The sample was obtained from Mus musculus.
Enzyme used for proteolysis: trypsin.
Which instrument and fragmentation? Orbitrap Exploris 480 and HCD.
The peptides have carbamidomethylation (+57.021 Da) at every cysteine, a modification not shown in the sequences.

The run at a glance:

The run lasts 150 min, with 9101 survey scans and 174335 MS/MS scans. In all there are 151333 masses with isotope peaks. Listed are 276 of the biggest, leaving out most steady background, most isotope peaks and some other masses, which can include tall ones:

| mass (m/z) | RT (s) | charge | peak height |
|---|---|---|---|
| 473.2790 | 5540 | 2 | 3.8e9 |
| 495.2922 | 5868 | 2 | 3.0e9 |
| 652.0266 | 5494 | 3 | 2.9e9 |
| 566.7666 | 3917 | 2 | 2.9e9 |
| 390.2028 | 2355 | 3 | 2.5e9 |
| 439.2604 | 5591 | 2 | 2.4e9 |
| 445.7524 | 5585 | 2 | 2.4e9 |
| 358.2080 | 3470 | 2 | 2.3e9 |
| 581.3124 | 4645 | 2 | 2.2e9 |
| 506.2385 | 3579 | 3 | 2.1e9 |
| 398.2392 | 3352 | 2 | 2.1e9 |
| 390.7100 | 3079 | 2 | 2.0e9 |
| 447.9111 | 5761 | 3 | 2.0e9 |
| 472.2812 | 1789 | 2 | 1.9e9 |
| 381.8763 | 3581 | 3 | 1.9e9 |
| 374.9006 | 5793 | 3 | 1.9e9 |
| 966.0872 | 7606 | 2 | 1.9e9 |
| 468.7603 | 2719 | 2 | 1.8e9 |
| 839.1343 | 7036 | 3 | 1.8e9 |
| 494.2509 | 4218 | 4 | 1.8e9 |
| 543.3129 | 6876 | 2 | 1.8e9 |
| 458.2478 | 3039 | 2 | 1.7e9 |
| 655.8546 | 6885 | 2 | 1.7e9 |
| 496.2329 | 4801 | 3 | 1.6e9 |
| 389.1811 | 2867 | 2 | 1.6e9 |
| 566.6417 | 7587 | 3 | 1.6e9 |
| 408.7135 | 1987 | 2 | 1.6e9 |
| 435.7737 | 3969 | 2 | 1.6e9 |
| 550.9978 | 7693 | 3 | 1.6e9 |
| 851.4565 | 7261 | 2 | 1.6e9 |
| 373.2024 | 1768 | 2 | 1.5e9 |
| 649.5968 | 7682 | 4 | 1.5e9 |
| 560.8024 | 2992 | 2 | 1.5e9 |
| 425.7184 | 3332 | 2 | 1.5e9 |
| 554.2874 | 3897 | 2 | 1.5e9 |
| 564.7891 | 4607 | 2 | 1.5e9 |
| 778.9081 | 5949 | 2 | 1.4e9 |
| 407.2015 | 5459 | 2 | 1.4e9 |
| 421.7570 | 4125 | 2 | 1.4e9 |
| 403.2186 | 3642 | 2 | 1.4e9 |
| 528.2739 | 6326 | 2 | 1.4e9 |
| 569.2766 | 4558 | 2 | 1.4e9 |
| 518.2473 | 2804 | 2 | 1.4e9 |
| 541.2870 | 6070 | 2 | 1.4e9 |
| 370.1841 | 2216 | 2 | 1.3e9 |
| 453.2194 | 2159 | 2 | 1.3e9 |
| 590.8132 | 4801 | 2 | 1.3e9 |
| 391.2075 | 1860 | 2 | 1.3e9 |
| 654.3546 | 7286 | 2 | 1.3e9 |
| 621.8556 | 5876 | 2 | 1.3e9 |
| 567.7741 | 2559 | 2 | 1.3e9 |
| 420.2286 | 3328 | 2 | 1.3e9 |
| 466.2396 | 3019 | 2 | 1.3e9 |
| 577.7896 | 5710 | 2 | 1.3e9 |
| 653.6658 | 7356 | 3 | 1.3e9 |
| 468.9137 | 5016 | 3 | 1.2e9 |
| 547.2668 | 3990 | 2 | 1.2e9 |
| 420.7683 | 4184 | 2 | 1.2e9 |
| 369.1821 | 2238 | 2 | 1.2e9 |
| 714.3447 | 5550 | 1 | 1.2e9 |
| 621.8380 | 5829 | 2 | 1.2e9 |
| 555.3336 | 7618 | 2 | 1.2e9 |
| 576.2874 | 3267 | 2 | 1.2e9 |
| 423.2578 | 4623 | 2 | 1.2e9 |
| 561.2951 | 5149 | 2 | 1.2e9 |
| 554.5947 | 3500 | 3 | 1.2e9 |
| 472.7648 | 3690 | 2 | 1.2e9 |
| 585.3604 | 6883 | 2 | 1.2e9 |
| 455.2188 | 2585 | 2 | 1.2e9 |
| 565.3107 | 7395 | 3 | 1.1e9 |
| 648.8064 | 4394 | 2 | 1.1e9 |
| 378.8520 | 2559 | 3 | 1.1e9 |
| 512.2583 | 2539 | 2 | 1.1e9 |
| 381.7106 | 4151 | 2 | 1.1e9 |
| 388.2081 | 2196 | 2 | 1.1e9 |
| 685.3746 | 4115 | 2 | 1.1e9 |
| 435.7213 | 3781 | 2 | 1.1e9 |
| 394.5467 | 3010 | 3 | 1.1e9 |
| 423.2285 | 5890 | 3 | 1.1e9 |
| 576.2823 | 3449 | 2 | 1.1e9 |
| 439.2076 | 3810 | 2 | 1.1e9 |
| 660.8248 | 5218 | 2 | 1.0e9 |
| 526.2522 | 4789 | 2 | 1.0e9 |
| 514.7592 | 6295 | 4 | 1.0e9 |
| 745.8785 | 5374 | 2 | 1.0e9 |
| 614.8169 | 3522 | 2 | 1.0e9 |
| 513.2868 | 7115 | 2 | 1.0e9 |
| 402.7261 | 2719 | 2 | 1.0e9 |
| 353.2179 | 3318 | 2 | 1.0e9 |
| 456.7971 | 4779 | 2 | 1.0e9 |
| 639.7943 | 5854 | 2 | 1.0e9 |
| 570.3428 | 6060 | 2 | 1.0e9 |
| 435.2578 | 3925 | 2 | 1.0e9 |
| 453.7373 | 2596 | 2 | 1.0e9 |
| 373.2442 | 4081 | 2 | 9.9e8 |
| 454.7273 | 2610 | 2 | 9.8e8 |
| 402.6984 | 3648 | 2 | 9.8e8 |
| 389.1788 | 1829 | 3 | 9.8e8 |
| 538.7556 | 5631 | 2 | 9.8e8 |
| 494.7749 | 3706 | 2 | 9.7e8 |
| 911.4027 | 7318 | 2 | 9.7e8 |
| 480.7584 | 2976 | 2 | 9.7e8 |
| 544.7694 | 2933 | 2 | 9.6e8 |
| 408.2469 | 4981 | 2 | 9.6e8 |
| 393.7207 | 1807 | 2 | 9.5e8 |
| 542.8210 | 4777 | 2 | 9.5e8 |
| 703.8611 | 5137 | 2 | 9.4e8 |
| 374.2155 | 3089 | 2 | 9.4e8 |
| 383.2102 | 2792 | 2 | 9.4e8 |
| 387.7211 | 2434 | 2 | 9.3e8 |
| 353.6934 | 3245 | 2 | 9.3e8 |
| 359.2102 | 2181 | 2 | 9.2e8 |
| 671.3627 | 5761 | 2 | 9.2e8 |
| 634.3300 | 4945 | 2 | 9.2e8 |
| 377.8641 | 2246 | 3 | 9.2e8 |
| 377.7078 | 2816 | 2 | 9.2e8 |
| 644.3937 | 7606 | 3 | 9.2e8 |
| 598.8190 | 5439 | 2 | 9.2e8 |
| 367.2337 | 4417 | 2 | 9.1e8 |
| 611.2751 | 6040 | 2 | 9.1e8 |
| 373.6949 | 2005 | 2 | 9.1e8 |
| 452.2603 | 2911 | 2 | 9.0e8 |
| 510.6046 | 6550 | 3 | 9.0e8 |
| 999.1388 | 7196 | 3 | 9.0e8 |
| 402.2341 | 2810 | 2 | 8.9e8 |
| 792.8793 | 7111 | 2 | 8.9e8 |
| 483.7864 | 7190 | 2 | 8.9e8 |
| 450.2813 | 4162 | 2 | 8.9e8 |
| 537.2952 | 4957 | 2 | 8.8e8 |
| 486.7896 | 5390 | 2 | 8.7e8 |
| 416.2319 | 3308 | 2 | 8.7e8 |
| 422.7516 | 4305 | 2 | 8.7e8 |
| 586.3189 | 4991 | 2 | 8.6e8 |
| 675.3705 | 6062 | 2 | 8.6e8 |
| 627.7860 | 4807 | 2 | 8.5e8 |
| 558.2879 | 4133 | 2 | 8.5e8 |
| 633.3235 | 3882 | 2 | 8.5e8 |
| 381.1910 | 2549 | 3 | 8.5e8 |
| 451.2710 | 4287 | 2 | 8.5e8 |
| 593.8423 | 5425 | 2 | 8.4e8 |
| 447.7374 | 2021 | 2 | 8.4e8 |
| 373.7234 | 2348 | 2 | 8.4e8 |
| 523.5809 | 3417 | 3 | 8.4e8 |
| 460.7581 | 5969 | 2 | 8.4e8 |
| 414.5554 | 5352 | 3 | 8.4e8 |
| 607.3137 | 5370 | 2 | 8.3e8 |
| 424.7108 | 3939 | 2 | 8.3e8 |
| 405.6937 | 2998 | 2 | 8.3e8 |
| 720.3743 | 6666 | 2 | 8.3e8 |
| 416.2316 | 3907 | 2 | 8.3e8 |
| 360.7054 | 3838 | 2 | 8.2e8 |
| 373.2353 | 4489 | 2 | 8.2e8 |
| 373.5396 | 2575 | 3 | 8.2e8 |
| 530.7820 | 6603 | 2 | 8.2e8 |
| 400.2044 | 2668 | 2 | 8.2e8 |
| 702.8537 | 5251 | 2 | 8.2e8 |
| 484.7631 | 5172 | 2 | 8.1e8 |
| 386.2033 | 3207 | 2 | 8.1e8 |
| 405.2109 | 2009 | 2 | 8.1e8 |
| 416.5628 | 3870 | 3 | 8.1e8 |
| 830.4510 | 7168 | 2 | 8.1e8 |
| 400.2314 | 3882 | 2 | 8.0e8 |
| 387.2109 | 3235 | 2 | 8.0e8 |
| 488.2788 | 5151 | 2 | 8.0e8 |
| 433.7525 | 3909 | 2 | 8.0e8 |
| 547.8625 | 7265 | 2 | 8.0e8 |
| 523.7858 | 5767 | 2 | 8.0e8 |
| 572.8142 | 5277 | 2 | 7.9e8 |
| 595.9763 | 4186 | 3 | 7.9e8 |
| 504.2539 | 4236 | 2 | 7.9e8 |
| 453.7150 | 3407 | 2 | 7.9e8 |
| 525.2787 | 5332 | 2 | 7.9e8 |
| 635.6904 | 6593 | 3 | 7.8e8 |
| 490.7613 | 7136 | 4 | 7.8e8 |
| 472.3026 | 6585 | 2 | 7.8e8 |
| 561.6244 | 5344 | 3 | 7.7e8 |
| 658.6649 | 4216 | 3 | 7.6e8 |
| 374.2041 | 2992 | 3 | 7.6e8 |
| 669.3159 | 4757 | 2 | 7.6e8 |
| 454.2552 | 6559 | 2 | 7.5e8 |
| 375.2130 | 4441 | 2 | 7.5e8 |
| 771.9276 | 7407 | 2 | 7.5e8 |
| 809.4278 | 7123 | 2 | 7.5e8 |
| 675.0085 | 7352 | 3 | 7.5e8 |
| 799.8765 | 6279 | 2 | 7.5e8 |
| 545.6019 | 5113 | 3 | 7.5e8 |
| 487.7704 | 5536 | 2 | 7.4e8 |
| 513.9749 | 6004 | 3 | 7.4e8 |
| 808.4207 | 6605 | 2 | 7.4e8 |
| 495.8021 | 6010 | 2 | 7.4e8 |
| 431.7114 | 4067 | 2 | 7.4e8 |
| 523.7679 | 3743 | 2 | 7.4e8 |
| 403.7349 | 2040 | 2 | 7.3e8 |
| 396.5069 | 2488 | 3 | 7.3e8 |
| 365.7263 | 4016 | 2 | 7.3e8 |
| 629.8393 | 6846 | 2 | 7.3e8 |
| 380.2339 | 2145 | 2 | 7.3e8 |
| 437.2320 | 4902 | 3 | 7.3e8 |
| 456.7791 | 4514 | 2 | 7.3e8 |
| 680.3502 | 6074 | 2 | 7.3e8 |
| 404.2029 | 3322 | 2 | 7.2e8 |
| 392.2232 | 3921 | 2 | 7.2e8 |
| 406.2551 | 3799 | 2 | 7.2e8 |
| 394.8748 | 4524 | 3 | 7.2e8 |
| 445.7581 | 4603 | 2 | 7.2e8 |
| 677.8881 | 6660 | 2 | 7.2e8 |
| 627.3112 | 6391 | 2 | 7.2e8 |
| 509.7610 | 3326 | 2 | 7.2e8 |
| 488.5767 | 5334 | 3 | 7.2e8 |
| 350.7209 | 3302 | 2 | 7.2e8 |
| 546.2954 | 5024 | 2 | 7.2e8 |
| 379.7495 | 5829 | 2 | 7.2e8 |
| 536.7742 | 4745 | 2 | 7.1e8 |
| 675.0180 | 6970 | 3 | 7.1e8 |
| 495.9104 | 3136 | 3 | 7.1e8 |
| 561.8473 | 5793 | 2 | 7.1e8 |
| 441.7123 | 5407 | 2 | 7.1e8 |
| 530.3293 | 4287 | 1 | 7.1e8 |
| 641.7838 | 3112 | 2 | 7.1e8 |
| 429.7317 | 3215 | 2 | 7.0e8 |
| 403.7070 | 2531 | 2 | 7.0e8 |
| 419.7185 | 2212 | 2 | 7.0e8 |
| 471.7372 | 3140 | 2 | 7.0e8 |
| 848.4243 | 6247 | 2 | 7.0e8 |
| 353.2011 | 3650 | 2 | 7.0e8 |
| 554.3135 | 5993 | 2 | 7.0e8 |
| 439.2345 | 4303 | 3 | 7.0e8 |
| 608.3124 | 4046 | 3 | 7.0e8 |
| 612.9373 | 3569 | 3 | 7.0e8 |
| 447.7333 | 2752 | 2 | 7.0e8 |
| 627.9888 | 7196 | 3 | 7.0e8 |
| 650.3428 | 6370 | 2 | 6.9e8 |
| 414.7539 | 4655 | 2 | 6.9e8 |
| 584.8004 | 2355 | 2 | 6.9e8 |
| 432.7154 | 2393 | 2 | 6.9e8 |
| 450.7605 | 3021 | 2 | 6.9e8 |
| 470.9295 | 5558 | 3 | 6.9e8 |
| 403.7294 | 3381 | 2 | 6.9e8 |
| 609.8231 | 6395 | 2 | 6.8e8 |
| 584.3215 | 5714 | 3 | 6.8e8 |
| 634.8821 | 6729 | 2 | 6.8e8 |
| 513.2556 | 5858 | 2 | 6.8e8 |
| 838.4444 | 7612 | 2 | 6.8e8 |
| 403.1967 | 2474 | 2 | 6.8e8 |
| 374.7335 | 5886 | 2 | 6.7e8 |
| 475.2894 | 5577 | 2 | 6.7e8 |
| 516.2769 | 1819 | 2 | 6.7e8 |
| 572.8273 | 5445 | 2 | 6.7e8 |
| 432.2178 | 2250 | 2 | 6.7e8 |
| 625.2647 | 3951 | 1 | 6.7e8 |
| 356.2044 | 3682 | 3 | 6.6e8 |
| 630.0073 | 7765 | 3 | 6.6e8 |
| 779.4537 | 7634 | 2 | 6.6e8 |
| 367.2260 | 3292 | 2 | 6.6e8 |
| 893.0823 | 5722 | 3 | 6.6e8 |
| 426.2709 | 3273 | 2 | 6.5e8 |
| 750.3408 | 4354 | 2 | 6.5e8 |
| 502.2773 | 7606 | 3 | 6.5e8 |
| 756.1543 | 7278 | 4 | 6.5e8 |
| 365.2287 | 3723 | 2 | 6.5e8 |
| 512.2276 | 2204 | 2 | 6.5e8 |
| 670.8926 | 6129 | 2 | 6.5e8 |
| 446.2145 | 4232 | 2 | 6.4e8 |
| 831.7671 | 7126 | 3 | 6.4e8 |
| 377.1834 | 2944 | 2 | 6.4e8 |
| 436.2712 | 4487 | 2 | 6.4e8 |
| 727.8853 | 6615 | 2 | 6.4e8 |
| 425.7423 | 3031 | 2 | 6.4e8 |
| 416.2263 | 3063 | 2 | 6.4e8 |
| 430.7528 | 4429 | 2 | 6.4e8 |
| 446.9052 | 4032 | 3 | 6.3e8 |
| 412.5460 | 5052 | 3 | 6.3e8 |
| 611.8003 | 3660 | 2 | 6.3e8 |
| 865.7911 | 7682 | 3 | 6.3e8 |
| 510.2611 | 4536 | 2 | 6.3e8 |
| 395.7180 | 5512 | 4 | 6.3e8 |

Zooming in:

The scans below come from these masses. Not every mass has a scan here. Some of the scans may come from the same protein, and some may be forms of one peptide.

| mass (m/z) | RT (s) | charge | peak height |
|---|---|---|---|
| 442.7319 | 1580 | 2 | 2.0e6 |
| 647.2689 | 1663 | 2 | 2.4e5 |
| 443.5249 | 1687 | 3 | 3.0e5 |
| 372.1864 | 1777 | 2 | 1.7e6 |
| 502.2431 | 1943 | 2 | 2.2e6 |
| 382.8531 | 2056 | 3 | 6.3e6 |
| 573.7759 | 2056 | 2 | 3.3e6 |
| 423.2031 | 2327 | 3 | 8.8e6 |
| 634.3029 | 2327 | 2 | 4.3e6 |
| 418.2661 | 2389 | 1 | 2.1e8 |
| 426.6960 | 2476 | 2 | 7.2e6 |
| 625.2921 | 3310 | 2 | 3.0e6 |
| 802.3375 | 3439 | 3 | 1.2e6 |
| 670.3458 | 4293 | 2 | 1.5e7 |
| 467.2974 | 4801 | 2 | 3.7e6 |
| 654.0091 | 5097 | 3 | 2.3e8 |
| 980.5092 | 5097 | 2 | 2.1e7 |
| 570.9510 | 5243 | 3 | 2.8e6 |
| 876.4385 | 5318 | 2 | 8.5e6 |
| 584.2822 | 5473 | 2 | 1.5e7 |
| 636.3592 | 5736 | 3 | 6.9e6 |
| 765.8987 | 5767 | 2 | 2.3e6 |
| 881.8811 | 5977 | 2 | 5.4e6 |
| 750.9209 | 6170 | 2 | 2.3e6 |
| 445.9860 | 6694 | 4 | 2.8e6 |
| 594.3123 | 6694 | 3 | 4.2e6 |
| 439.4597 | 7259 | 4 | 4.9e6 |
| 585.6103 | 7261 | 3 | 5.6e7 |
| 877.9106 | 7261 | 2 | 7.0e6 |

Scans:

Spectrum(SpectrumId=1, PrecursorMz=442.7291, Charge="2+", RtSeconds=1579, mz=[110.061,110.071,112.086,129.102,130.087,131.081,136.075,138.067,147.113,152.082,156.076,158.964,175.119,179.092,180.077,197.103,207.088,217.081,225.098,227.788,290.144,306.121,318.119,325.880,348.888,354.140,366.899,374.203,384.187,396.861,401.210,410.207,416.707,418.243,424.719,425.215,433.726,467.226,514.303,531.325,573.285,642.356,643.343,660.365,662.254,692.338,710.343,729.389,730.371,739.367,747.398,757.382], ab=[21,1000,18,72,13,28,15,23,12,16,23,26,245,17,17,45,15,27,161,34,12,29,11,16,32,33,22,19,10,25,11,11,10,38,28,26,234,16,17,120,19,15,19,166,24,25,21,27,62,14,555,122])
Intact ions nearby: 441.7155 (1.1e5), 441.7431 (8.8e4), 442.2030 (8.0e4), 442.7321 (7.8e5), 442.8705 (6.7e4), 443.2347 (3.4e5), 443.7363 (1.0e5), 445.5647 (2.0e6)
Best hit: HSELKDR (prob. 90%)
Ions assigned:
  110.071 immonium H
  112.086 immonium R-NH3
  175.119 y1
  197.103 a2
  207.088 b2-H2O
  217.081 int(SE)
  225.098 b2
  290.144 y2
  354.140 b3
  374.203 y6++
  401.210 y3-NH3
  418.243 y3
  433.726 precursor-H2O++
  467.226 b4
  514.303 y4-NH3
  531.325 y4
  642.356 y5-H2O
  643.343 y5-NH3
  660.365 y5
  692.338 b6-H2O
  710.343 b6
  729.389 y6-H2O
  730.371 y6-NH3
  747.398 y6

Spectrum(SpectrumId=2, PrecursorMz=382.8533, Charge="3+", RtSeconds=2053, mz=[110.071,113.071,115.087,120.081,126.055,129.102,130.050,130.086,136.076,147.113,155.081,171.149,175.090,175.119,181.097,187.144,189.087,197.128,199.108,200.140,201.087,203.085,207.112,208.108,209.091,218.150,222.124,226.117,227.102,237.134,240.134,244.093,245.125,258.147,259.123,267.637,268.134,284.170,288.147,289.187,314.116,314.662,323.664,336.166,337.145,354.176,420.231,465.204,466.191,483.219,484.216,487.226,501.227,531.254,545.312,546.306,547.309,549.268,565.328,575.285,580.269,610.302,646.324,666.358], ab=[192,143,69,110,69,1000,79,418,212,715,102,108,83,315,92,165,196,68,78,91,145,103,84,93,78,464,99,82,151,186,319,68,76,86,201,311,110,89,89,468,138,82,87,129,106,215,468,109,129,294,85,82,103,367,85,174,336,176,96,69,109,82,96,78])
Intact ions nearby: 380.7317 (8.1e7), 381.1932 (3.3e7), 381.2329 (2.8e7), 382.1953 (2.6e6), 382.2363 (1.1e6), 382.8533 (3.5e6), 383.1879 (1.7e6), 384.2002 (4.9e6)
Best hit: EKNEPEMAAK (prob. 99%)
Ions assigned:
  129.102 y1-H2O
  130.086 y1-NH3
  147.113 y1
  175.090 int(MA-CO)
  199.108 int(EP-CO)
  200.140 y2-H2O
  203.085 int(MA)
  209.091 int(EP-H2O)
  218.150 y2
  227.102 int(EP)
  240.134 b2-H2O
  244.093 int(NE)
  258.147 b2
  289.187 y3
  314.662 y6-H2O++
  323.664 y6++
  354.176 b3-H2O
  420.231 y4
  465.204 b8++
  483.219 b4-H2O
  501.227 b4
  531.254 y5-H2O
  549.268 y5
  580.269 b5-H2O
  646.324 y6

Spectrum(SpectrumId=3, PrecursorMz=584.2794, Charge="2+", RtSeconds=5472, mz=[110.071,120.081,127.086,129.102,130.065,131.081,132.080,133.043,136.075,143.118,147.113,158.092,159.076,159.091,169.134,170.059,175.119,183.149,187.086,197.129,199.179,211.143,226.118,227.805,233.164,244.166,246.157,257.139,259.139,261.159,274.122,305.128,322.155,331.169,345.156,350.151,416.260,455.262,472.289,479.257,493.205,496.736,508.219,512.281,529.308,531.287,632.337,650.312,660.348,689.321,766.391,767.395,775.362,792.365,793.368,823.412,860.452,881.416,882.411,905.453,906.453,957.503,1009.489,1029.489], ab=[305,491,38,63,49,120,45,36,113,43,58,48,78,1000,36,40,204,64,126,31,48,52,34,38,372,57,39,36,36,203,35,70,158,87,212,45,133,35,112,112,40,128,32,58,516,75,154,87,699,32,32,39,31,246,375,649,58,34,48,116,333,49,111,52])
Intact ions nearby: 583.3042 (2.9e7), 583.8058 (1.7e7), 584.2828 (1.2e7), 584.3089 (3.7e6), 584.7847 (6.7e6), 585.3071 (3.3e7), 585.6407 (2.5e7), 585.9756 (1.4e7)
Best hit: SAWYMGPVTR (prob. 90%)
Ions assigned:
  131.081 a2
  136.075 immonium Y
  158.092 y1-NH3
  159.076 b2
  159.091 immonium W
  169.134 int(PV-CO)
  175.119 y1
  197.129 int(PV)
  259.139 y2-NH3
  322.155 int(WY-CO)
  345.156 b3
  350.151 int(WY)
  455.262 y4-NH3
  472.289 y4
  496.736 y8-NH3++
  508.219 b4
  512.281 y5-NH3
  529.308 y5
  660.348 y6
  823.412 y7
  1009.489 y8
Likely also present: FLICTDVAAR [z=2] - y2 246.157, b2 261.159, y4 416.260, y5 531.287, y6 632.337, y7 792.365, y8 905.453

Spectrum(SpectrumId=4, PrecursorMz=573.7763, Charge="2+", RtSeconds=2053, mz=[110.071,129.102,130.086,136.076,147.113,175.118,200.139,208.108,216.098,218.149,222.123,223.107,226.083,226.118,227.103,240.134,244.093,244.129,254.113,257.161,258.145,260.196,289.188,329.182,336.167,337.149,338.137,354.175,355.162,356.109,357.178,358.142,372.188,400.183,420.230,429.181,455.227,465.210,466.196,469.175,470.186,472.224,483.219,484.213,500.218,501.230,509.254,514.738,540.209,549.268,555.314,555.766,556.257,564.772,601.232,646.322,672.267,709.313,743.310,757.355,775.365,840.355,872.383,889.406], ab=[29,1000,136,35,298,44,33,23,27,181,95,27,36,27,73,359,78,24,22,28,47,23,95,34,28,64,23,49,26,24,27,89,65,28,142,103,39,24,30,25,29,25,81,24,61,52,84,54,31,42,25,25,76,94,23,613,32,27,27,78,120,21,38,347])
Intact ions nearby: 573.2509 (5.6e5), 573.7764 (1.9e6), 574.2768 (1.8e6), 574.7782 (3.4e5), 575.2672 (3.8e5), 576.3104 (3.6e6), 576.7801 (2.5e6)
The same neutral mass as scan 2, at another charge and at about the same time. Shared peaks include scan 2's b4, b8++, y1, y2, y3, y4, y5 and y6.
Best hit: EKNEPEMAAK (prob. 99%)
Ions assigned:
  129.102 y1-H2O
  130.086 y1-NH3
  147.113 y1
  200.139 y2-H2O
  216.098 int(NE-CO)
  218.149 y2
  226.083 int(NE-H2O)
  227.103 int(EP)
  240.134 b2-H2O
  244.093 int(NE)
  258.145 b2
  289.188 y3
  354.175 b3-H2O
  355.162 b3-NH3
  358.142 int(PEM)
  372.188 b3
  420.230 y4
  429.181 int(PEMA)
  465.210 b8++
  470.186 int(NEPE)
  483.219 b4-H2O
  500.218 int(PEMAA)
  501.230 b4
  509.254 y9++
  549.268 y5
  564.772 precursor-H2O++
  646.322 y6
  709.313 b6-H2O
  757.355 y7-H2O
  775.365 y7
  840.355 b7-H2O
  872.383 y8-NH3
  889.406 y8

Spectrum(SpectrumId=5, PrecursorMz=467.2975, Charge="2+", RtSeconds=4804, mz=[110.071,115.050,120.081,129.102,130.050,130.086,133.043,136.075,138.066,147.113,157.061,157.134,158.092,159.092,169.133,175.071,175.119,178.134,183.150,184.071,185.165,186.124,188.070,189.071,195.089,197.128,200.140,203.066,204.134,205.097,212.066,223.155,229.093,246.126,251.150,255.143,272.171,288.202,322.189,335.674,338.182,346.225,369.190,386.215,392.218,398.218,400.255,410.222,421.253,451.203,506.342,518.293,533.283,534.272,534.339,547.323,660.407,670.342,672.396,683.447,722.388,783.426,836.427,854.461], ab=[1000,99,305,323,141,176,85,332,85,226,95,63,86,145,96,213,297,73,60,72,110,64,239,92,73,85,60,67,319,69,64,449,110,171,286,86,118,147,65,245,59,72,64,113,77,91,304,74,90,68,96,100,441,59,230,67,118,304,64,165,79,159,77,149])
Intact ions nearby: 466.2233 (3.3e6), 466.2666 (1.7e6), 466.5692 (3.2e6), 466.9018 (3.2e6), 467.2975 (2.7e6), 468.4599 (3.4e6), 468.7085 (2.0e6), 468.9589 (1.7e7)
Best hit: HILGLPVGK (prob. 99%)
Ions assigned:
  110.071 immonium H
  129.102 y1-H2O
  130.086 y1-NH3
  147.113 y1
  186.124 y2-H2O
  204.134 y2
  223.155 a2
  251.150 b2
  346.225 b3-H2O
  400.255 y4
  421.253 b4
  506.342 a5
  534.339 b5
  683.447 y7

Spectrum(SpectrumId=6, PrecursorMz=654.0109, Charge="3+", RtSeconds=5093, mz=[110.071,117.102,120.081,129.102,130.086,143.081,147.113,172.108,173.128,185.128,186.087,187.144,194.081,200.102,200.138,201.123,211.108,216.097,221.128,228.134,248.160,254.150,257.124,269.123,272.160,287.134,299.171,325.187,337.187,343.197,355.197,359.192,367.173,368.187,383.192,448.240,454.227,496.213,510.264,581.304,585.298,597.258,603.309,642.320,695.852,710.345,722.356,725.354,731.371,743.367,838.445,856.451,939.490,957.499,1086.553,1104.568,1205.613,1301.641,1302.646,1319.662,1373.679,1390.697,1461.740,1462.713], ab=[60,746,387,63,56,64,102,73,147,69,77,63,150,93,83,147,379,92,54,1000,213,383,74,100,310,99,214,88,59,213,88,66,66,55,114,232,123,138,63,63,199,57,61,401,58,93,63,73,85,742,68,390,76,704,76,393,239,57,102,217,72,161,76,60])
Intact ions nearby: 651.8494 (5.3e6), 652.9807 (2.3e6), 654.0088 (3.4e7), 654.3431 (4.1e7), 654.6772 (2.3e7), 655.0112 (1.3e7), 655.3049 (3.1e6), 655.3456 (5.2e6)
Best hit: VQASLAANTFTITGHAETK (prob. 99%)
Ions assigned:
  110.071 immonium H
  120.081 immonium F
  129.102 y1-H2O
  130.086 y1-NH3
  143.081 int(AA)
  147.113 y1
  172.108 int(QA-CO)
  173.128 int(SL-CO)
  185.128 int(LA)
  186.087 int(AN)
  200.102 int(QA)
  200.138 a2
  201.123 int(SL)
  211.108 b2-NH3
  216.097 int(NT)
  228.134 b2
  248.160 y2
  254.150 int(ASL-H2O)
  257.124 int(AAN)
  269.123 int(QAS-H2O)
  272.160 int(ASL)
  287.134 int(QAS)
  299.171 b3
  343.197 int(ASLA)
  359.192 y3-H2O
  367.173 int(TGHA)
  448.240 y4
  585.298 y5
  603.309 y11++
  642.320 y6
  695.852 y13++
  725.354 y7-H2O
  731.371 y14++
  743.367 y7
  838.445 b9-H2O
  856.451 b9
  939.490 y9-H2O
  957.499 y9
  1086.553 b11-H2O
  1104.568 b11
  1205.613 y11
  1301.641 y12-H2O
  1319.662 y12
  1373.679 y13-NH3
  1390.697 y13
  1461.740 y14

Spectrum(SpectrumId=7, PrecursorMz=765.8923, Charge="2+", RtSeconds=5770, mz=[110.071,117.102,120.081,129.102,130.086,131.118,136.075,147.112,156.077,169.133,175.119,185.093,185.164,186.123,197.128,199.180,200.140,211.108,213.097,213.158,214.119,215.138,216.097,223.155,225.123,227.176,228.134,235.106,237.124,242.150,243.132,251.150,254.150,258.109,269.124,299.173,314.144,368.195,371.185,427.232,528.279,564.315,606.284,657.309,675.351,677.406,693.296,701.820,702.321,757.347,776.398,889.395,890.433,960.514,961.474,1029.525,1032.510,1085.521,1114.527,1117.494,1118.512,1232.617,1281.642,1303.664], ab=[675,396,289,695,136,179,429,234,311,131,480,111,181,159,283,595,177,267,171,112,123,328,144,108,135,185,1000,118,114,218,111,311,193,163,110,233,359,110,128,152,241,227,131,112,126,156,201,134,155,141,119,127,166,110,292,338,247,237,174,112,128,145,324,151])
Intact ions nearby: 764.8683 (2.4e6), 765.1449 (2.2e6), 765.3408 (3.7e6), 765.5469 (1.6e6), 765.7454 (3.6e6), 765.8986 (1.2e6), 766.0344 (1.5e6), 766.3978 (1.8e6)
Relative to scan 6, the neutral mass is about 429.24 Da lighter. Shared peaks include that scan's b2 and b3. Moved by the same mass: that scan's y12 to 890.433 (y8 here), y13 to 961.474 (y9 here), y14 to 1032.510 (y10 here).
Best hit: VQASLAANTFTITGH (prob. 90%)
Ions assigned:
  110.071 immonium H
  120.081 immonium F
  156.077 y1
  200.140 a2
  211.108 b2-NH3
  213.097 y2
  228.134 b2
  299.173 b3
  314.144 y3
  368.195 b4-H2O
  427.232 y4
  528.279 y5
  675.351 y6
  776.398 y7
  890.433 y8
  961.474 y9
  1032.510 y10
  1232.617 y12
  1303.664 y13

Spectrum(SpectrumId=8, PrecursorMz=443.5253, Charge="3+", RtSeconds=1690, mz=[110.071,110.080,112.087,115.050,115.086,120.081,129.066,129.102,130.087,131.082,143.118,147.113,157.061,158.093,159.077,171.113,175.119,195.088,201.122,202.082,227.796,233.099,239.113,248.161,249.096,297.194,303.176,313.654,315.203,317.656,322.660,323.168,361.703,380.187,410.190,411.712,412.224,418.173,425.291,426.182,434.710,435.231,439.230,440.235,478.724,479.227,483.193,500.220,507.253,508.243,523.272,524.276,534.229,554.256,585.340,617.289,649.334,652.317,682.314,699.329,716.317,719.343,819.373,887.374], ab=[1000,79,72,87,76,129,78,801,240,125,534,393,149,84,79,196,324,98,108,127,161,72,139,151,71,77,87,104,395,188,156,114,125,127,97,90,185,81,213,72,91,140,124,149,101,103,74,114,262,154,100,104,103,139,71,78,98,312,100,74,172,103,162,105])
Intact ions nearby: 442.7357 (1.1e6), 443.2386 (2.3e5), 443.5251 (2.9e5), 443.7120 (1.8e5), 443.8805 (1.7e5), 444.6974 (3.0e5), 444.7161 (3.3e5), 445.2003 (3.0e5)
Best hit: NEEHHQDTYR (prob. 99%)
Ions assigned:
  110.071 immonium H
  112.087 immonium R-NH3
  158.093 y1-NH3
  175.119 y1
  410.190 y6++
  439.230 y3
  478.724 y7++
  479.227 y7++ M+1
  554.256 y4
  682.314 y5
  819.373 y6

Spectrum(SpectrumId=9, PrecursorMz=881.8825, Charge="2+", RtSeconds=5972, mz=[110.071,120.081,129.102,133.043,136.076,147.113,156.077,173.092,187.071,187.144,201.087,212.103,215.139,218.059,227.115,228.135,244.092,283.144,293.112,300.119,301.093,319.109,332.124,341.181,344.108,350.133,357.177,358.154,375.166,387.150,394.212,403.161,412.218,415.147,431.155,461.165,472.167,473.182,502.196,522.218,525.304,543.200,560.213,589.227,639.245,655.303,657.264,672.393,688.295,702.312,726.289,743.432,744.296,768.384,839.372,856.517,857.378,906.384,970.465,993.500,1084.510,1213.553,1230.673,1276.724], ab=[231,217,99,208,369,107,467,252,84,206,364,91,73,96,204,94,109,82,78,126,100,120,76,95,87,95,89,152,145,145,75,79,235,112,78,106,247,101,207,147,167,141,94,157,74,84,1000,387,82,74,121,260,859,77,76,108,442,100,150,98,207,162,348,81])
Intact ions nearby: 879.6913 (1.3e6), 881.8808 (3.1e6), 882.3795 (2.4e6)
Best hit: AEEGYENLLSPSDMAH (prob. 99%)
Ions assigned:
  110.071 immonium H
  136.076 immonium Y
  156.077 y1
  173.092 a2
  187.071 int(EG)
  201.087 b2
  227.115 y2
  228.135 int(NL)
  244.092 int(EN)
  293.112 int(YE)
  300.119 int(PSD)
  332.124 int(EGY-H2O)
  350.133 int(EGY)
  357.177 int(ENL)
  358.154 y3
  387.150 b4
  473.182 y4
  502.196 int(PSDMA)
  560.213 y5
  657.264 y6
  726.289 y7-H2O
  744.296 y7
  839.372 y8-H2O
  857.378 y8
  906.384 b8
  970.465 y9
  1084.510 y10
  1213.553 y11

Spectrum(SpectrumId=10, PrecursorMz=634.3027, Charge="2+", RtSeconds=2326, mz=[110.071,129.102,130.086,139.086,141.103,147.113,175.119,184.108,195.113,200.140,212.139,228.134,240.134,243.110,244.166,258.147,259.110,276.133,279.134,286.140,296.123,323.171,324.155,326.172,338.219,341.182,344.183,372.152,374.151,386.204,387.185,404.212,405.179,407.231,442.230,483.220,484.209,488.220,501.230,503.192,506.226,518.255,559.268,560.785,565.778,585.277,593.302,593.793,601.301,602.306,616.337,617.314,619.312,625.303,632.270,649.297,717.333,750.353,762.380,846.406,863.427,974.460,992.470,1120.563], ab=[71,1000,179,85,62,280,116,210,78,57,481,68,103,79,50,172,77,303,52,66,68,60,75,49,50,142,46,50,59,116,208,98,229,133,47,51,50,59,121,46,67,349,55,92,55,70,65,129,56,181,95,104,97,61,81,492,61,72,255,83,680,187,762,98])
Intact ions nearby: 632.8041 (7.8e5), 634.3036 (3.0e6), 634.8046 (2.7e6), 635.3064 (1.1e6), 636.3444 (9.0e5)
Best hit: M(+15.99)KETIMNQEK (prob. 99%)
Ions assigned:
  129.102 y1-H2O
  130.086 y1-NH3
  147.113 y1
  212.139 b2-CH4SO
  243.110 int(NQ)
  258.147 y2-H2O
  259.110 b2-NH3
  276.133 b2
  326.172 int(ETI-H2O)
  341.182 b3-CH4SO
  344.183 int(ETI)
  372.152 int(NQE)
  374.151 int(MNQ)
  386.204 y3-H2O
  387.185 y3-NH3
  404.212 y3
  405.179 b3
  442.230 b4-CH4SO
  488.220 b4-H2O
  501.230 y4-NH3
  503.192 int(MNQE)
  506.226 b4
  518.255 y4
  560.785 y9++
  601.301 b5-H2O
  602.306 precursor-CH4SO++
  619.312 b5
  625.303 precursor-H2O++
  632.270 y5-NH3
  649.297 y5
  750.353 b6
  762.380 y6
  846.406 y7-NH3
  863.427 y7
  1120.563 y9

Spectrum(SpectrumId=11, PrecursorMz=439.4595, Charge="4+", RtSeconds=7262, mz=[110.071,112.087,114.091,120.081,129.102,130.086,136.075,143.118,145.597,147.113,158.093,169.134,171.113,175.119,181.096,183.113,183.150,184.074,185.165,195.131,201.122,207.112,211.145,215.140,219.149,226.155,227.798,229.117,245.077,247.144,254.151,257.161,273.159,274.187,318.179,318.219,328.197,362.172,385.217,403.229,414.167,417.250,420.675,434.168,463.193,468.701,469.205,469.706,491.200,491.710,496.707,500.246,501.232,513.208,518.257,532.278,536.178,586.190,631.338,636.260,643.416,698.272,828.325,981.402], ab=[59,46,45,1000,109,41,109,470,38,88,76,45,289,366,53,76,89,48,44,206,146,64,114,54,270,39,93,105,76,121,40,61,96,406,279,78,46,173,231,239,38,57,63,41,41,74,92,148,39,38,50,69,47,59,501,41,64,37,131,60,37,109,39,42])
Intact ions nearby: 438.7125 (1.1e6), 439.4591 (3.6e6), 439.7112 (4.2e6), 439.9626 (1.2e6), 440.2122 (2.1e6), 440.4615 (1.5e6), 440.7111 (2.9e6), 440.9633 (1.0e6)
Best hit: AVFVDLEPTVIDEVR with an iron(III) ion in place of three protons (+52.911 Da); the site is not settled (prob. 90%)
Ions assigned:
  112.087 immonium R-NH3
  120.081 immonium F
  143.118 a2
  158.093 y1-NH3
  171.113 b2
  175.119 y1
  183.113 int(TV-H2O)
  201.122 int(TV)
  219.149 int(VF-CO)
  229.117 int(ID)
  245.077 int(DE)
  247.144 int(VF)
  257.161 y2-NH3
  274.187 y2
  318.179 b3
  385.217 y3-H2O
  403.229 y3
  417.250 b4
  500.246 y4-H2O
  501.232 y4-NH3
  518.257 y4
  631.338 y5
  698.272 b6

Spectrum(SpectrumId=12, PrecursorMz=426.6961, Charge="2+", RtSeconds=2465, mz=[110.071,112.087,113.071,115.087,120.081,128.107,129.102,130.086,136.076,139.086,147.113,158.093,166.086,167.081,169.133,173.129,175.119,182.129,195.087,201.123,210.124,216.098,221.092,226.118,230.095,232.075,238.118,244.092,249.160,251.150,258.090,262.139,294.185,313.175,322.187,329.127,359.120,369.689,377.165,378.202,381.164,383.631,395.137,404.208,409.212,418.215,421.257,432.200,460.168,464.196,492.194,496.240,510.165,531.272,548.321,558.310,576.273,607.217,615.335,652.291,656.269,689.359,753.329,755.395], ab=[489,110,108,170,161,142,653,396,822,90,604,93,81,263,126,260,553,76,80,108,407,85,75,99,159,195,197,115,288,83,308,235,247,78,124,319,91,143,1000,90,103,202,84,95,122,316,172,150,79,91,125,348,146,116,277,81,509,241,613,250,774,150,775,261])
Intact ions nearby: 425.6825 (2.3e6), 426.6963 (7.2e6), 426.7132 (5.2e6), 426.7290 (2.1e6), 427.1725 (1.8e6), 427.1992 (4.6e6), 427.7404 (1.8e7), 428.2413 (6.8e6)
Best hit: VPCAYDK (prob. 80%)
Ions assigned:
  129.102 y1-H2O
  130.086 y1-NH3
  136.076 immonium Y
  147.113 y1
  169.133 a2
  262.139 y2
  329.127 int(PCA)
  377.165 y6++
  395.137 int(CAY)
  492.194 int(PCAY)
  496.240 y4
  510.165 int(CAYD)
  607.217 int(PCAYD)
  656.269 y5
  753.329 y6

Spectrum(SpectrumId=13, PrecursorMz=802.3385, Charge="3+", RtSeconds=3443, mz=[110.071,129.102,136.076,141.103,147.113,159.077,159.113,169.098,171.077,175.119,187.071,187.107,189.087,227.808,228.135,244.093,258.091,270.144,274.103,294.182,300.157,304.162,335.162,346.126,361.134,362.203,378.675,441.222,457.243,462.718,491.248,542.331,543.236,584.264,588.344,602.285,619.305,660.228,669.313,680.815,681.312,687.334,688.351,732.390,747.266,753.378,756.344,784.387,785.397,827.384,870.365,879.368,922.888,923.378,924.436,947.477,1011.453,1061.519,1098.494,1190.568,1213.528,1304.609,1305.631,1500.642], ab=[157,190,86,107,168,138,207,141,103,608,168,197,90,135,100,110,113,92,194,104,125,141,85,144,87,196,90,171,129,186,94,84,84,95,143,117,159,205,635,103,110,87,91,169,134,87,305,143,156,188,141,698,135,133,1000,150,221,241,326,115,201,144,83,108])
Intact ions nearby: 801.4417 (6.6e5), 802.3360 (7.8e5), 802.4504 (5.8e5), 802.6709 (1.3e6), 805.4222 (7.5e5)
Best hit: VSTGDTSPCGTEDSSPASPMHER (prob. 99%)
Ions assigned:
  110.071 immonium H
  159.077 int(TG)
  159.113 a2
  169.098 b2-H2O
  171.077 int(ST-H2O)
  175.119 y1
  187.107 b2
  189.087 int(ST)
  258.091 int(PC)
  270.144 b3-H2O
  274.103 int(TGD)
  304.162 y2
  335.162 y5++
  346.126 int(TED)
  361.134 int(STGD)
  378.675 y6++
  441.222 y3
  462.718 y8++
  543.236 b6-H2O
  660.228 int(PCGTED)
  669.313 y5
  756.344 y6
  827.384 y7
  870.365 y16-H2O++
  879.368 y16++
  922.888 y17++
  924.436 y8
  1011.453 y9
  1098.494 y10
  1213.528 y11
  1500.642 y14

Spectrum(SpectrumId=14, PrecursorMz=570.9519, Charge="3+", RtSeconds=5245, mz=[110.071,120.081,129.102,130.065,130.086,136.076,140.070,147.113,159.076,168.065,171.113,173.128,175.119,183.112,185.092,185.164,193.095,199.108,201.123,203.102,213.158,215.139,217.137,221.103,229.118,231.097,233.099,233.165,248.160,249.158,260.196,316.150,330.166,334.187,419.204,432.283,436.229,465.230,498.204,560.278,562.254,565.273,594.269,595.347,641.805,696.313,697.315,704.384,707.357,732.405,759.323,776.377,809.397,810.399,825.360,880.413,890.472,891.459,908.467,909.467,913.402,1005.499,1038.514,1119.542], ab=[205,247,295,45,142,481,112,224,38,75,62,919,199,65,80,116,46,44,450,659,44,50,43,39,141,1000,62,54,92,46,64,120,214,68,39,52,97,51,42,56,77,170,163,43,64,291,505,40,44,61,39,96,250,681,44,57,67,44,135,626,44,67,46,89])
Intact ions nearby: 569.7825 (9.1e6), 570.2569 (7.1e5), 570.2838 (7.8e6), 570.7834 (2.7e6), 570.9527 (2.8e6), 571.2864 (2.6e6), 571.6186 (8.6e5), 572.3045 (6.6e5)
Best hit: SLDLYNDSAHYALTK (prob. 99%)
Ions assigned:
  110.071 immonium H
  129.102 y1-H2O
  130.086 y1-NH3
  136.076 immonium Y
  147.113 y1
  173.128 a2
  183.112 b2-H2O
  201.123 b2
  248.160 y2
  316.150 b3
  432.283 y4
  560.278 y10++
  565.273 precursor-NH3+++
  595.347 y5
  641.805 y11++
  732.405 y6
  890.472 y8
  1005.499 y9
  1119.542 y10

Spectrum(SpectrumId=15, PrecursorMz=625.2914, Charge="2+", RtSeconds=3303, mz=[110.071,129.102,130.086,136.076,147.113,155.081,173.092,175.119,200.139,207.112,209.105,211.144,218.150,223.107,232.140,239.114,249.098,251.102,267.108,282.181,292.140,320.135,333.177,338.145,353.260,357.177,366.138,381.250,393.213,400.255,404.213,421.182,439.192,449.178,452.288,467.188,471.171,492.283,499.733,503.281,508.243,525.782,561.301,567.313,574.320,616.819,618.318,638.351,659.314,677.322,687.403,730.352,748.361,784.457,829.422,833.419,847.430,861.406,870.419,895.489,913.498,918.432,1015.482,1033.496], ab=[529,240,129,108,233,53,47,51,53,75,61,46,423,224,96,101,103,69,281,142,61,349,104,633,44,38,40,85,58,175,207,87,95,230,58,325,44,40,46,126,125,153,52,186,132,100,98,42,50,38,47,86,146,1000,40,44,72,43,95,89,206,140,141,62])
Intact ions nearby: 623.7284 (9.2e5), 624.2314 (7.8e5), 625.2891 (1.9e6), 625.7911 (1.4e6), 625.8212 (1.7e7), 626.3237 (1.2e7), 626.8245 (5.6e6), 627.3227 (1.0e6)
Best hit: AYPGNEGTIDGR (prob. 90%)
Ions assigned:
  136.076 immonium Y
  175.119 y1
  207.112 a2
  232.140 y2
  499.733 y10-NH3++
  508.243 y10++
  561.301 y5
  618.318 y6
  861.406 y8
  918.432 y9
  1015.482 y10
Likely also present: EAHEPLAVADAK [z=2] - y1 147.113, y2 218.150, y3 333.177, b3 338.145, y4 404.213, b4 467.188, y5 503.281, y6 574.320, b6 677.322, y7 687.403, b7 748.361, y8 784.457, b8 847.430, y9 913.498, b10 1033.496

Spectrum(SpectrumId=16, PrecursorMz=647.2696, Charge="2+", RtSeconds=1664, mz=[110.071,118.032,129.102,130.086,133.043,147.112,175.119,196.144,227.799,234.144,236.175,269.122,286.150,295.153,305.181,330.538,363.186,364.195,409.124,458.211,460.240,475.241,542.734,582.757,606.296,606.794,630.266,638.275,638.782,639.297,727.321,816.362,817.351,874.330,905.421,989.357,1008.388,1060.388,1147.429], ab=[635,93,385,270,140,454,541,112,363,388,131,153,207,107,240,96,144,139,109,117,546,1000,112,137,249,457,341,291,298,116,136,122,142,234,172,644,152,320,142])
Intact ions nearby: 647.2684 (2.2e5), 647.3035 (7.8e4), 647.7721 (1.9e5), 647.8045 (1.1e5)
Best hit: ERPESCDDASK (prob. 99%)
Ions assigned:
  129.102 y1-H2O
  130.086 y1-NH3
  133.043 immonium C(cam)
  147.112 y1
  234.144 y2
  269.122 b2-NH3
  286.150 b2
  305.181 y3
  874.330 b7
  989.357 b8
  1008.388 y9
  1060.388 b9
  1147.429 b10

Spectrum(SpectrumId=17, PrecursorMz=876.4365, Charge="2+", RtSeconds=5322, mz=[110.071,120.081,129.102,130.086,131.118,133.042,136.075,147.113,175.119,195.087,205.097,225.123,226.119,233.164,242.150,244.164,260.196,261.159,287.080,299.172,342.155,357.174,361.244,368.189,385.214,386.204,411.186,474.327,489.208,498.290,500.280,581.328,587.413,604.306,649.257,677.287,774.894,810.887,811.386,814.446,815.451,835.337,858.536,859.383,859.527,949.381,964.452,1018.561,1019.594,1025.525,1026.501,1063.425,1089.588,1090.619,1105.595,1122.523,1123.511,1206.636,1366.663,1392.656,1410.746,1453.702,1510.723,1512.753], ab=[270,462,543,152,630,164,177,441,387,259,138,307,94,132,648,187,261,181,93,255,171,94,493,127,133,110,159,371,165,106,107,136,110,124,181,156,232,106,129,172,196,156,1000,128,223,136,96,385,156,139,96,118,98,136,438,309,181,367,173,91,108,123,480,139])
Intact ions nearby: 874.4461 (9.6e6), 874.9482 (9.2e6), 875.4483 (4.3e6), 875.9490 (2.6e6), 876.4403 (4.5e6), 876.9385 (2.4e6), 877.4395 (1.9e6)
Best hit: LQGSCTSCPSSIITLK (prob. 99%)
Ions assigned:
  129.102 y1-H2O
  130.086 y1-NH3
  133.042 immonium C(cam)
  147.113 y1
  225.123 b2-NH3
  242.150 b2
  260.196 y2
  299.172 b3
  361.244 y3
  368.189 b4-H2O
  386.204 b4
  474.327 y4
  498.290 int(PSSII)
  587.413 y5
  810.887 y15-H2O++
  811.386 y15-NH3++
  858.536 y8
  1018.561 y9
  1105.595 y10
  1206.636 y11
  1366.663 y12
  1453.702 y13
  1510.723 y14

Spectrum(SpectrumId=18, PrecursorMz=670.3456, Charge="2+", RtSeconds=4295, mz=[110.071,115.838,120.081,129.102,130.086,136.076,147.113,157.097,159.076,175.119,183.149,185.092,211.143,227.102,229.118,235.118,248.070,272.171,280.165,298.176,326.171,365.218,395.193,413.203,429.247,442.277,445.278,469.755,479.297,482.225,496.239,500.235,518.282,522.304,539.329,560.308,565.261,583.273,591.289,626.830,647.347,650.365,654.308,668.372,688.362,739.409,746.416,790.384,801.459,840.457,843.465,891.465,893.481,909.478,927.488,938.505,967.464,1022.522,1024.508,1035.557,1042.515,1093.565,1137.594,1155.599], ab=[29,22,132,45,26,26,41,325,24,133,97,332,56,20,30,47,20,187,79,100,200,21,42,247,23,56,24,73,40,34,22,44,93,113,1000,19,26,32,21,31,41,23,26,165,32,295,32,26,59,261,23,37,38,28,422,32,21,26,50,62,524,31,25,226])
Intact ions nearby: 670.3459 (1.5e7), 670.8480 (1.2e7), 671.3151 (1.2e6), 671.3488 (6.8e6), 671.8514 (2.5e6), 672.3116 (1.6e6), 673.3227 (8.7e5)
Best hit: SPLDSTAEPPAVR (prob. 99%)
Ions assigned:
  157.097 a2
  175.119 y1
  183.149 int(PL-CO)
  185.092 b2
  211.143 int(PL)
  227.102 int(EP)
  229.118 int(LD)
  280.165 b3-H2O
  298.176 b3
  326.171 int(PLD)
  365.218 int(PPAV)
  395.193 b4-H2O
  413.203 b4
  442.277 y4
  482.225 b5-H2O
  500.235 b5
  522.304 y5-NH3
  539.329 y5
  583.273 b6-H2O
  626.830 y12++
  650.365 y6-H2O
  654.308 b7-H2O
  668.372 y6
  739.409 y7
  840.457 y8
  909.478 y9-H2O
  927.488 y9
  1024.508 y10-H2O
  1042.515 y10
  1137.594 y11-H2O
  1155.599 y11
Likely also present: SAFPHLQDAQVK [z=2] - y1 147.113, b2 159.076, y4 445.278, y6 688.362, y8 938.505, b9 967.464, y9 1035.557

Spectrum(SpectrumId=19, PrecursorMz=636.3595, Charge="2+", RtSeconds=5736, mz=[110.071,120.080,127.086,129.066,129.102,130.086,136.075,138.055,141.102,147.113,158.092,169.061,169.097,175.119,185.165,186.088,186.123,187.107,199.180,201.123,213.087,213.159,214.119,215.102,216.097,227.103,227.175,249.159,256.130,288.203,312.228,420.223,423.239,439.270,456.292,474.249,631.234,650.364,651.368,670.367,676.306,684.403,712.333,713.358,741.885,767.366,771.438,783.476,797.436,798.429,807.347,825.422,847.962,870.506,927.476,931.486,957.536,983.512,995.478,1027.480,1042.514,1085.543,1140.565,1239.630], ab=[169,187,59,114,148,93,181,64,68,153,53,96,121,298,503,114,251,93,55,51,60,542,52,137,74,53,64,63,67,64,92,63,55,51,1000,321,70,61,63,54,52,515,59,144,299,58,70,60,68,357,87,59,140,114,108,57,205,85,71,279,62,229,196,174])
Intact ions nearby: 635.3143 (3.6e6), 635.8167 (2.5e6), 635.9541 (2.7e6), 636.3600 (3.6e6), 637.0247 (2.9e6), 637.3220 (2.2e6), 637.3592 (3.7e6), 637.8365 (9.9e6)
Best hit: VDVSSVPAEVLR via the M+1 peak (prob. 90%)
Ions assigned:
  158.092 y1-NH3
  175.119 y1
  187.107 a2
  215.102 b2
  288.203 y2
  684.403 y6
  783.476 y7
  870.506 y8
  957.536 y9
  983.512 b10

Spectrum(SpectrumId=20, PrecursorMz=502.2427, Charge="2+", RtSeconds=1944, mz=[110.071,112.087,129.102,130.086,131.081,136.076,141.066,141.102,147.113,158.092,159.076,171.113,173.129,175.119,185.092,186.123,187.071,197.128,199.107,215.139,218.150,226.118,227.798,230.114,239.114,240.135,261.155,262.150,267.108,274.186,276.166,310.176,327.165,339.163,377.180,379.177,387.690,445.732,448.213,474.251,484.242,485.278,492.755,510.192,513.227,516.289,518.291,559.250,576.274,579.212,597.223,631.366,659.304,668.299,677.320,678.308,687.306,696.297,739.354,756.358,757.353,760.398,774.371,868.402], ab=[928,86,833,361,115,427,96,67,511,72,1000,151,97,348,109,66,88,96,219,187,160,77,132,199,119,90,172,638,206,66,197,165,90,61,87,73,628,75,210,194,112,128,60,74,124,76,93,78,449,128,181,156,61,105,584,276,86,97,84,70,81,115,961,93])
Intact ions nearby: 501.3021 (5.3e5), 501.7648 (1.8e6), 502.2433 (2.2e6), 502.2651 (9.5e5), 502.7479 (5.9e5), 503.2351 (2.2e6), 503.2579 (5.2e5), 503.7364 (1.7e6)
Best hit: TGAPTQADSR (prob. 99%)
Ions assigned:
  112.087 immonium R-NH3
  131.081 a2
  141.066 b2-H2O
  158.092 y1-NH3
  159.076 b2
  171.113 int(PT-CO)
  175.119 y1
  187.071 int(AD)
  199.107 int(PT)
  226.118 int(GAP)
  230.114 b3
  262.150 y2
  327.165 b4
  339.163 y6++
  377.180 y3
  379.177 y7-NH3++
  387.690 y7++
  448.213 y4
  513.227 int(PTQAD)
  559.250 y5-NH3
  576.274 y5
  659.304 y6-H2O
  677.320 y6
  756.358 y7-H2O
  757.353 y7-NH3
  774.371 y7
Likely also present: HENESVYK [z=2] - y1 147.113, b2 267.108, y2 310.176, b4 510.192, b5 597.223, b6 696.297, y7 868.402

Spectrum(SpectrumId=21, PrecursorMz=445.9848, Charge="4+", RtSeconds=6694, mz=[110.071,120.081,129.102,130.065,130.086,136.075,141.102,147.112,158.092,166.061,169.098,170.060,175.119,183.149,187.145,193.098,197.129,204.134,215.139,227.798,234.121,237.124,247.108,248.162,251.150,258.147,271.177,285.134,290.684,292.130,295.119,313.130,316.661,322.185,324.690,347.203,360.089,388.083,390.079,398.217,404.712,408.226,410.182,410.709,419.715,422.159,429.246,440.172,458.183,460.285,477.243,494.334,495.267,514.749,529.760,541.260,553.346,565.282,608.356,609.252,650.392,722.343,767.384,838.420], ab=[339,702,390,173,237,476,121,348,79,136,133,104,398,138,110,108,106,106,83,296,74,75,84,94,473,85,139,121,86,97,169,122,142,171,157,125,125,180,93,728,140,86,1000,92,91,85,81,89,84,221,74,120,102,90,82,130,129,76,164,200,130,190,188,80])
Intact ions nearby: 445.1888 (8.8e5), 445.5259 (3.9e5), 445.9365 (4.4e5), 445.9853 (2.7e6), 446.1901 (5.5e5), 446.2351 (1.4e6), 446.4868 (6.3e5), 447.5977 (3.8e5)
Best hit: IHFPLATYAPVISAEK plus an aluminium ion in place of three protons (+23.958 Da), site not determined (prob. 90%)
Ions assigned:
  110.071 immonium H
  120.081 immonium F
  129.102 y1-H2O
  130.086 y1-NH3
  136.075 immonium Y
  147.112 y1
  251.150 b2
  398.217 b3
  410.709 y8-H2O++
  419.715 y8++
  429.246 int(FPLA)
  440.172 y4-H2O
  458.183 y4
  495.267 b4
  608.356 b5
  767.384 y7
  838.420 y8

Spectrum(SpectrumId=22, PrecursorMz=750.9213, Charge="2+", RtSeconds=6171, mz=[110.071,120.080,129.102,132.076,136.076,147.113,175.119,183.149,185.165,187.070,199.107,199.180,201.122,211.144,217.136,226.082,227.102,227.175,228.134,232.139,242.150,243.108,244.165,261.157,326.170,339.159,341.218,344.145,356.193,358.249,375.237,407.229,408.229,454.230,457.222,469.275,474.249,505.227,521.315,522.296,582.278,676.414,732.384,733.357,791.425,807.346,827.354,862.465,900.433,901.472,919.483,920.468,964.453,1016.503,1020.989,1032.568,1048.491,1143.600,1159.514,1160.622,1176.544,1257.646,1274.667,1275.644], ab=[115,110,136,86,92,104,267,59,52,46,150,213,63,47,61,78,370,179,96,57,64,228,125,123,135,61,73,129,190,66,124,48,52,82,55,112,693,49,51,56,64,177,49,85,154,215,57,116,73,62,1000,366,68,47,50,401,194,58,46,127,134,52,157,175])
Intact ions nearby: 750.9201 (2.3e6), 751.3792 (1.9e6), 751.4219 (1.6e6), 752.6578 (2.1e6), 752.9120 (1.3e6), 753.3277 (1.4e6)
Best hit: ILNQLGADSLTSLR (prob. 99%)
Ions assigned:
  175.119 y1
  199.180 a2
  227.175 b2
  242.150 int(LGA)
  341.218 b3
  356.193 int(LNQ)
  375.237 y3
  469.275 b4
  791.425 y7
  862.465 y8
  901.472 y9-H2O
  919.483 y9
  1032.568 y10
  1143.600 y11-NH3
  1160.622 y11
  1257.646 y12-NH3
  1274.667 y12

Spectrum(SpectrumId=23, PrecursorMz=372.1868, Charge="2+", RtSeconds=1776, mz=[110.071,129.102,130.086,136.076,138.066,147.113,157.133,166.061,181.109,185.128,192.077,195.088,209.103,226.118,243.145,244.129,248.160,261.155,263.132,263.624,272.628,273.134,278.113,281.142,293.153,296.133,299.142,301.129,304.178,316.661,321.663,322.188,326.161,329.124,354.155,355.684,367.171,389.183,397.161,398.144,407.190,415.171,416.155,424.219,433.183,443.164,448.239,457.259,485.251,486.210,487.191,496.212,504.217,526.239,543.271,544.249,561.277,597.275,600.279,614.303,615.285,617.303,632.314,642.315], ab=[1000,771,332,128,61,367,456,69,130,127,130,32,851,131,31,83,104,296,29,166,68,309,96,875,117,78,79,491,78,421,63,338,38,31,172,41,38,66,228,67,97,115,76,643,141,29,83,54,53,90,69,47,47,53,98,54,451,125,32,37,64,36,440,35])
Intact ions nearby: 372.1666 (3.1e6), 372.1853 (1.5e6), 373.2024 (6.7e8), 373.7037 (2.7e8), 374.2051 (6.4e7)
Compared with scan 6, this peptide measures about 1216.65 Da lighter. The peaks in common include that scan's y1, y2, y4 and y6.
Best hit: TGHAETK (prob. 80%)
Ions assigned:
  110.071 immonium H
  129.102 y1-H2O
  130.086 y1-NH3
  147.113 y1
  248.160 y2
  293.153 y5++
  296.133 b3
  321.663 y6++
  367.171 b4
  448.239 y4
  496.212 b5
  642.315 y6

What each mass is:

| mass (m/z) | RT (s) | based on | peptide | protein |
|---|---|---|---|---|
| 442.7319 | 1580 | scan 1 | HSELKDR | Lrpap1 |
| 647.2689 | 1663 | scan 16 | ERPESCDDASK | Nav1 |
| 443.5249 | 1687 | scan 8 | NEEHHQDTYR | a variant or close relative of Tbc1d22a |
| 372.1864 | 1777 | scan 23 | TGHAETK (uncertain) | Btf3, if the peptide is right |
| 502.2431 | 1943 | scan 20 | TGAPTQADSR | Btf3 |
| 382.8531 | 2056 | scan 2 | EKNEPEMAAK | Lrpap1 |
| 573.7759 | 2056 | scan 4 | EKNEPEMAAK | Lrpap1 |
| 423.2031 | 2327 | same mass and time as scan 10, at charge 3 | M(+15.99)KETIMNQEK | Btf3 |
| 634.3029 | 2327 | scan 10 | M(+15.99)KETIMNQEK | Btf3 |
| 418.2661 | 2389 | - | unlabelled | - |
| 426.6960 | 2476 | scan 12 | VPCAYDK (uncertain) | Crkl, if the peptide is right |
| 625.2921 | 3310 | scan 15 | AYPGNEGTIDGR | Uncharacterized protein KIAA0930 homolog (Q3UE31) |
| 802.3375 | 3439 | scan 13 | VSTGDTSPCGTEDSSPASPMHER | Uncharacterized protein KIAA0930 homolog (Q3UE31) |
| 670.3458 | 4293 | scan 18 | SPLDSTAEPPAVR | Sec24c |
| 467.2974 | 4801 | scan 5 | HILGLPVGK | Cyb5r1 |
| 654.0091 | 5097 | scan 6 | VQASLAANTFTITGHAETK | Btf3 |
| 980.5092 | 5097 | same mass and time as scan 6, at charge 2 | VQASLAANTFTITGHAETK | Btf3 |
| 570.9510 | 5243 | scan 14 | SLDLYNDSAHYALTK | Cyfip1 |
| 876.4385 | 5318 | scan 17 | LQGSCTSCPSSIITLK | Nfu1 |
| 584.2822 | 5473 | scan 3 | SAWYMGPVTR | Crkl |
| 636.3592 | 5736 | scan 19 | VDVSSVPAEVLR via the M+1 peak | Tbc1d22a |
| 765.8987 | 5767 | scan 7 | VQASLAANTFTITGH | Btf3 |
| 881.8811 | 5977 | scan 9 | AEEGYENLLSPSDMAH | Lrpap1 |
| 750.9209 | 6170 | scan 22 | ILNQLGADSLTSLR | Btf3 |
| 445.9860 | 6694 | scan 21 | IHFPLATYAPVISAEK + an aluminium ion in place of three protons (+23.958 Da) (site open) | Tuba1a (or a close relative) |
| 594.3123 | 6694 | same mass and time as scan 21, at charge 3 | IHFPLATYAPVISAEK and an aluminium ion in place of three protons (+23.958 Da), position not fixed by the fragments | Tuba1a (or a close relative) |
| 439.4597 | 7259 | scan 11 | AVFVDLEPTVIDEVR with an iron(III) ion in place of three protons (+52.911 Da); the site is not settled | Tuba1a (or a close relative) |
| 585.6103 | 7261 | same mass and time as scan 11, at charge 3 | AVFVDLEPTVIDEVR, carrying an iron(III) ion in place of three protons (+52.911 Da) at an undetermined site | Tuba1a (or a close relative) |
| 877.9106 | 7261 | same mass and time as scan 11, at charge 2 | AVFVDLEPTVIDEVR, carrying an iron(III) ion in place of three protons (+52.911 Da) at an undetermined site | Tuba1a (or a close relative) |

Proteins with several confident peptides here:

- Scans 1, 2, 4 and 9: 3 peptides of Alpha-2-macroglobulin receptor-associated protein (Lrpap1, P55302). These scans cover residues 41-50, 199-214 and 224-230 of its 360 residues.
- Scans 6, 7, 10, 20 and 22: 5 peptides of Transcription factor BTF3 (Btf3, Q64152). These scans cover residues 4-13, 43-52, 121-139 and 148-161 of its 204 residues. Scan 23 may belong here too.
- Scans 8 and 19: 2 peptides of TBC1 domain family member 22A (Tbc1d22a, Q8R5A6) or of its close relatives.
- Scans 11 and 21: 2 peptides of Tubulin alpha-1A chain (Tuba1a, P68369). These scans cover residues 65-79 and 265-280 of its 451 residues. Each could also come from a close relative.
- Scans 13 and 15: 2 peptides of Uncharacterized protein KIAA0930 homolog (Q3UE31). These scans cover residues 60-71 and 262-284 of its 404 residues.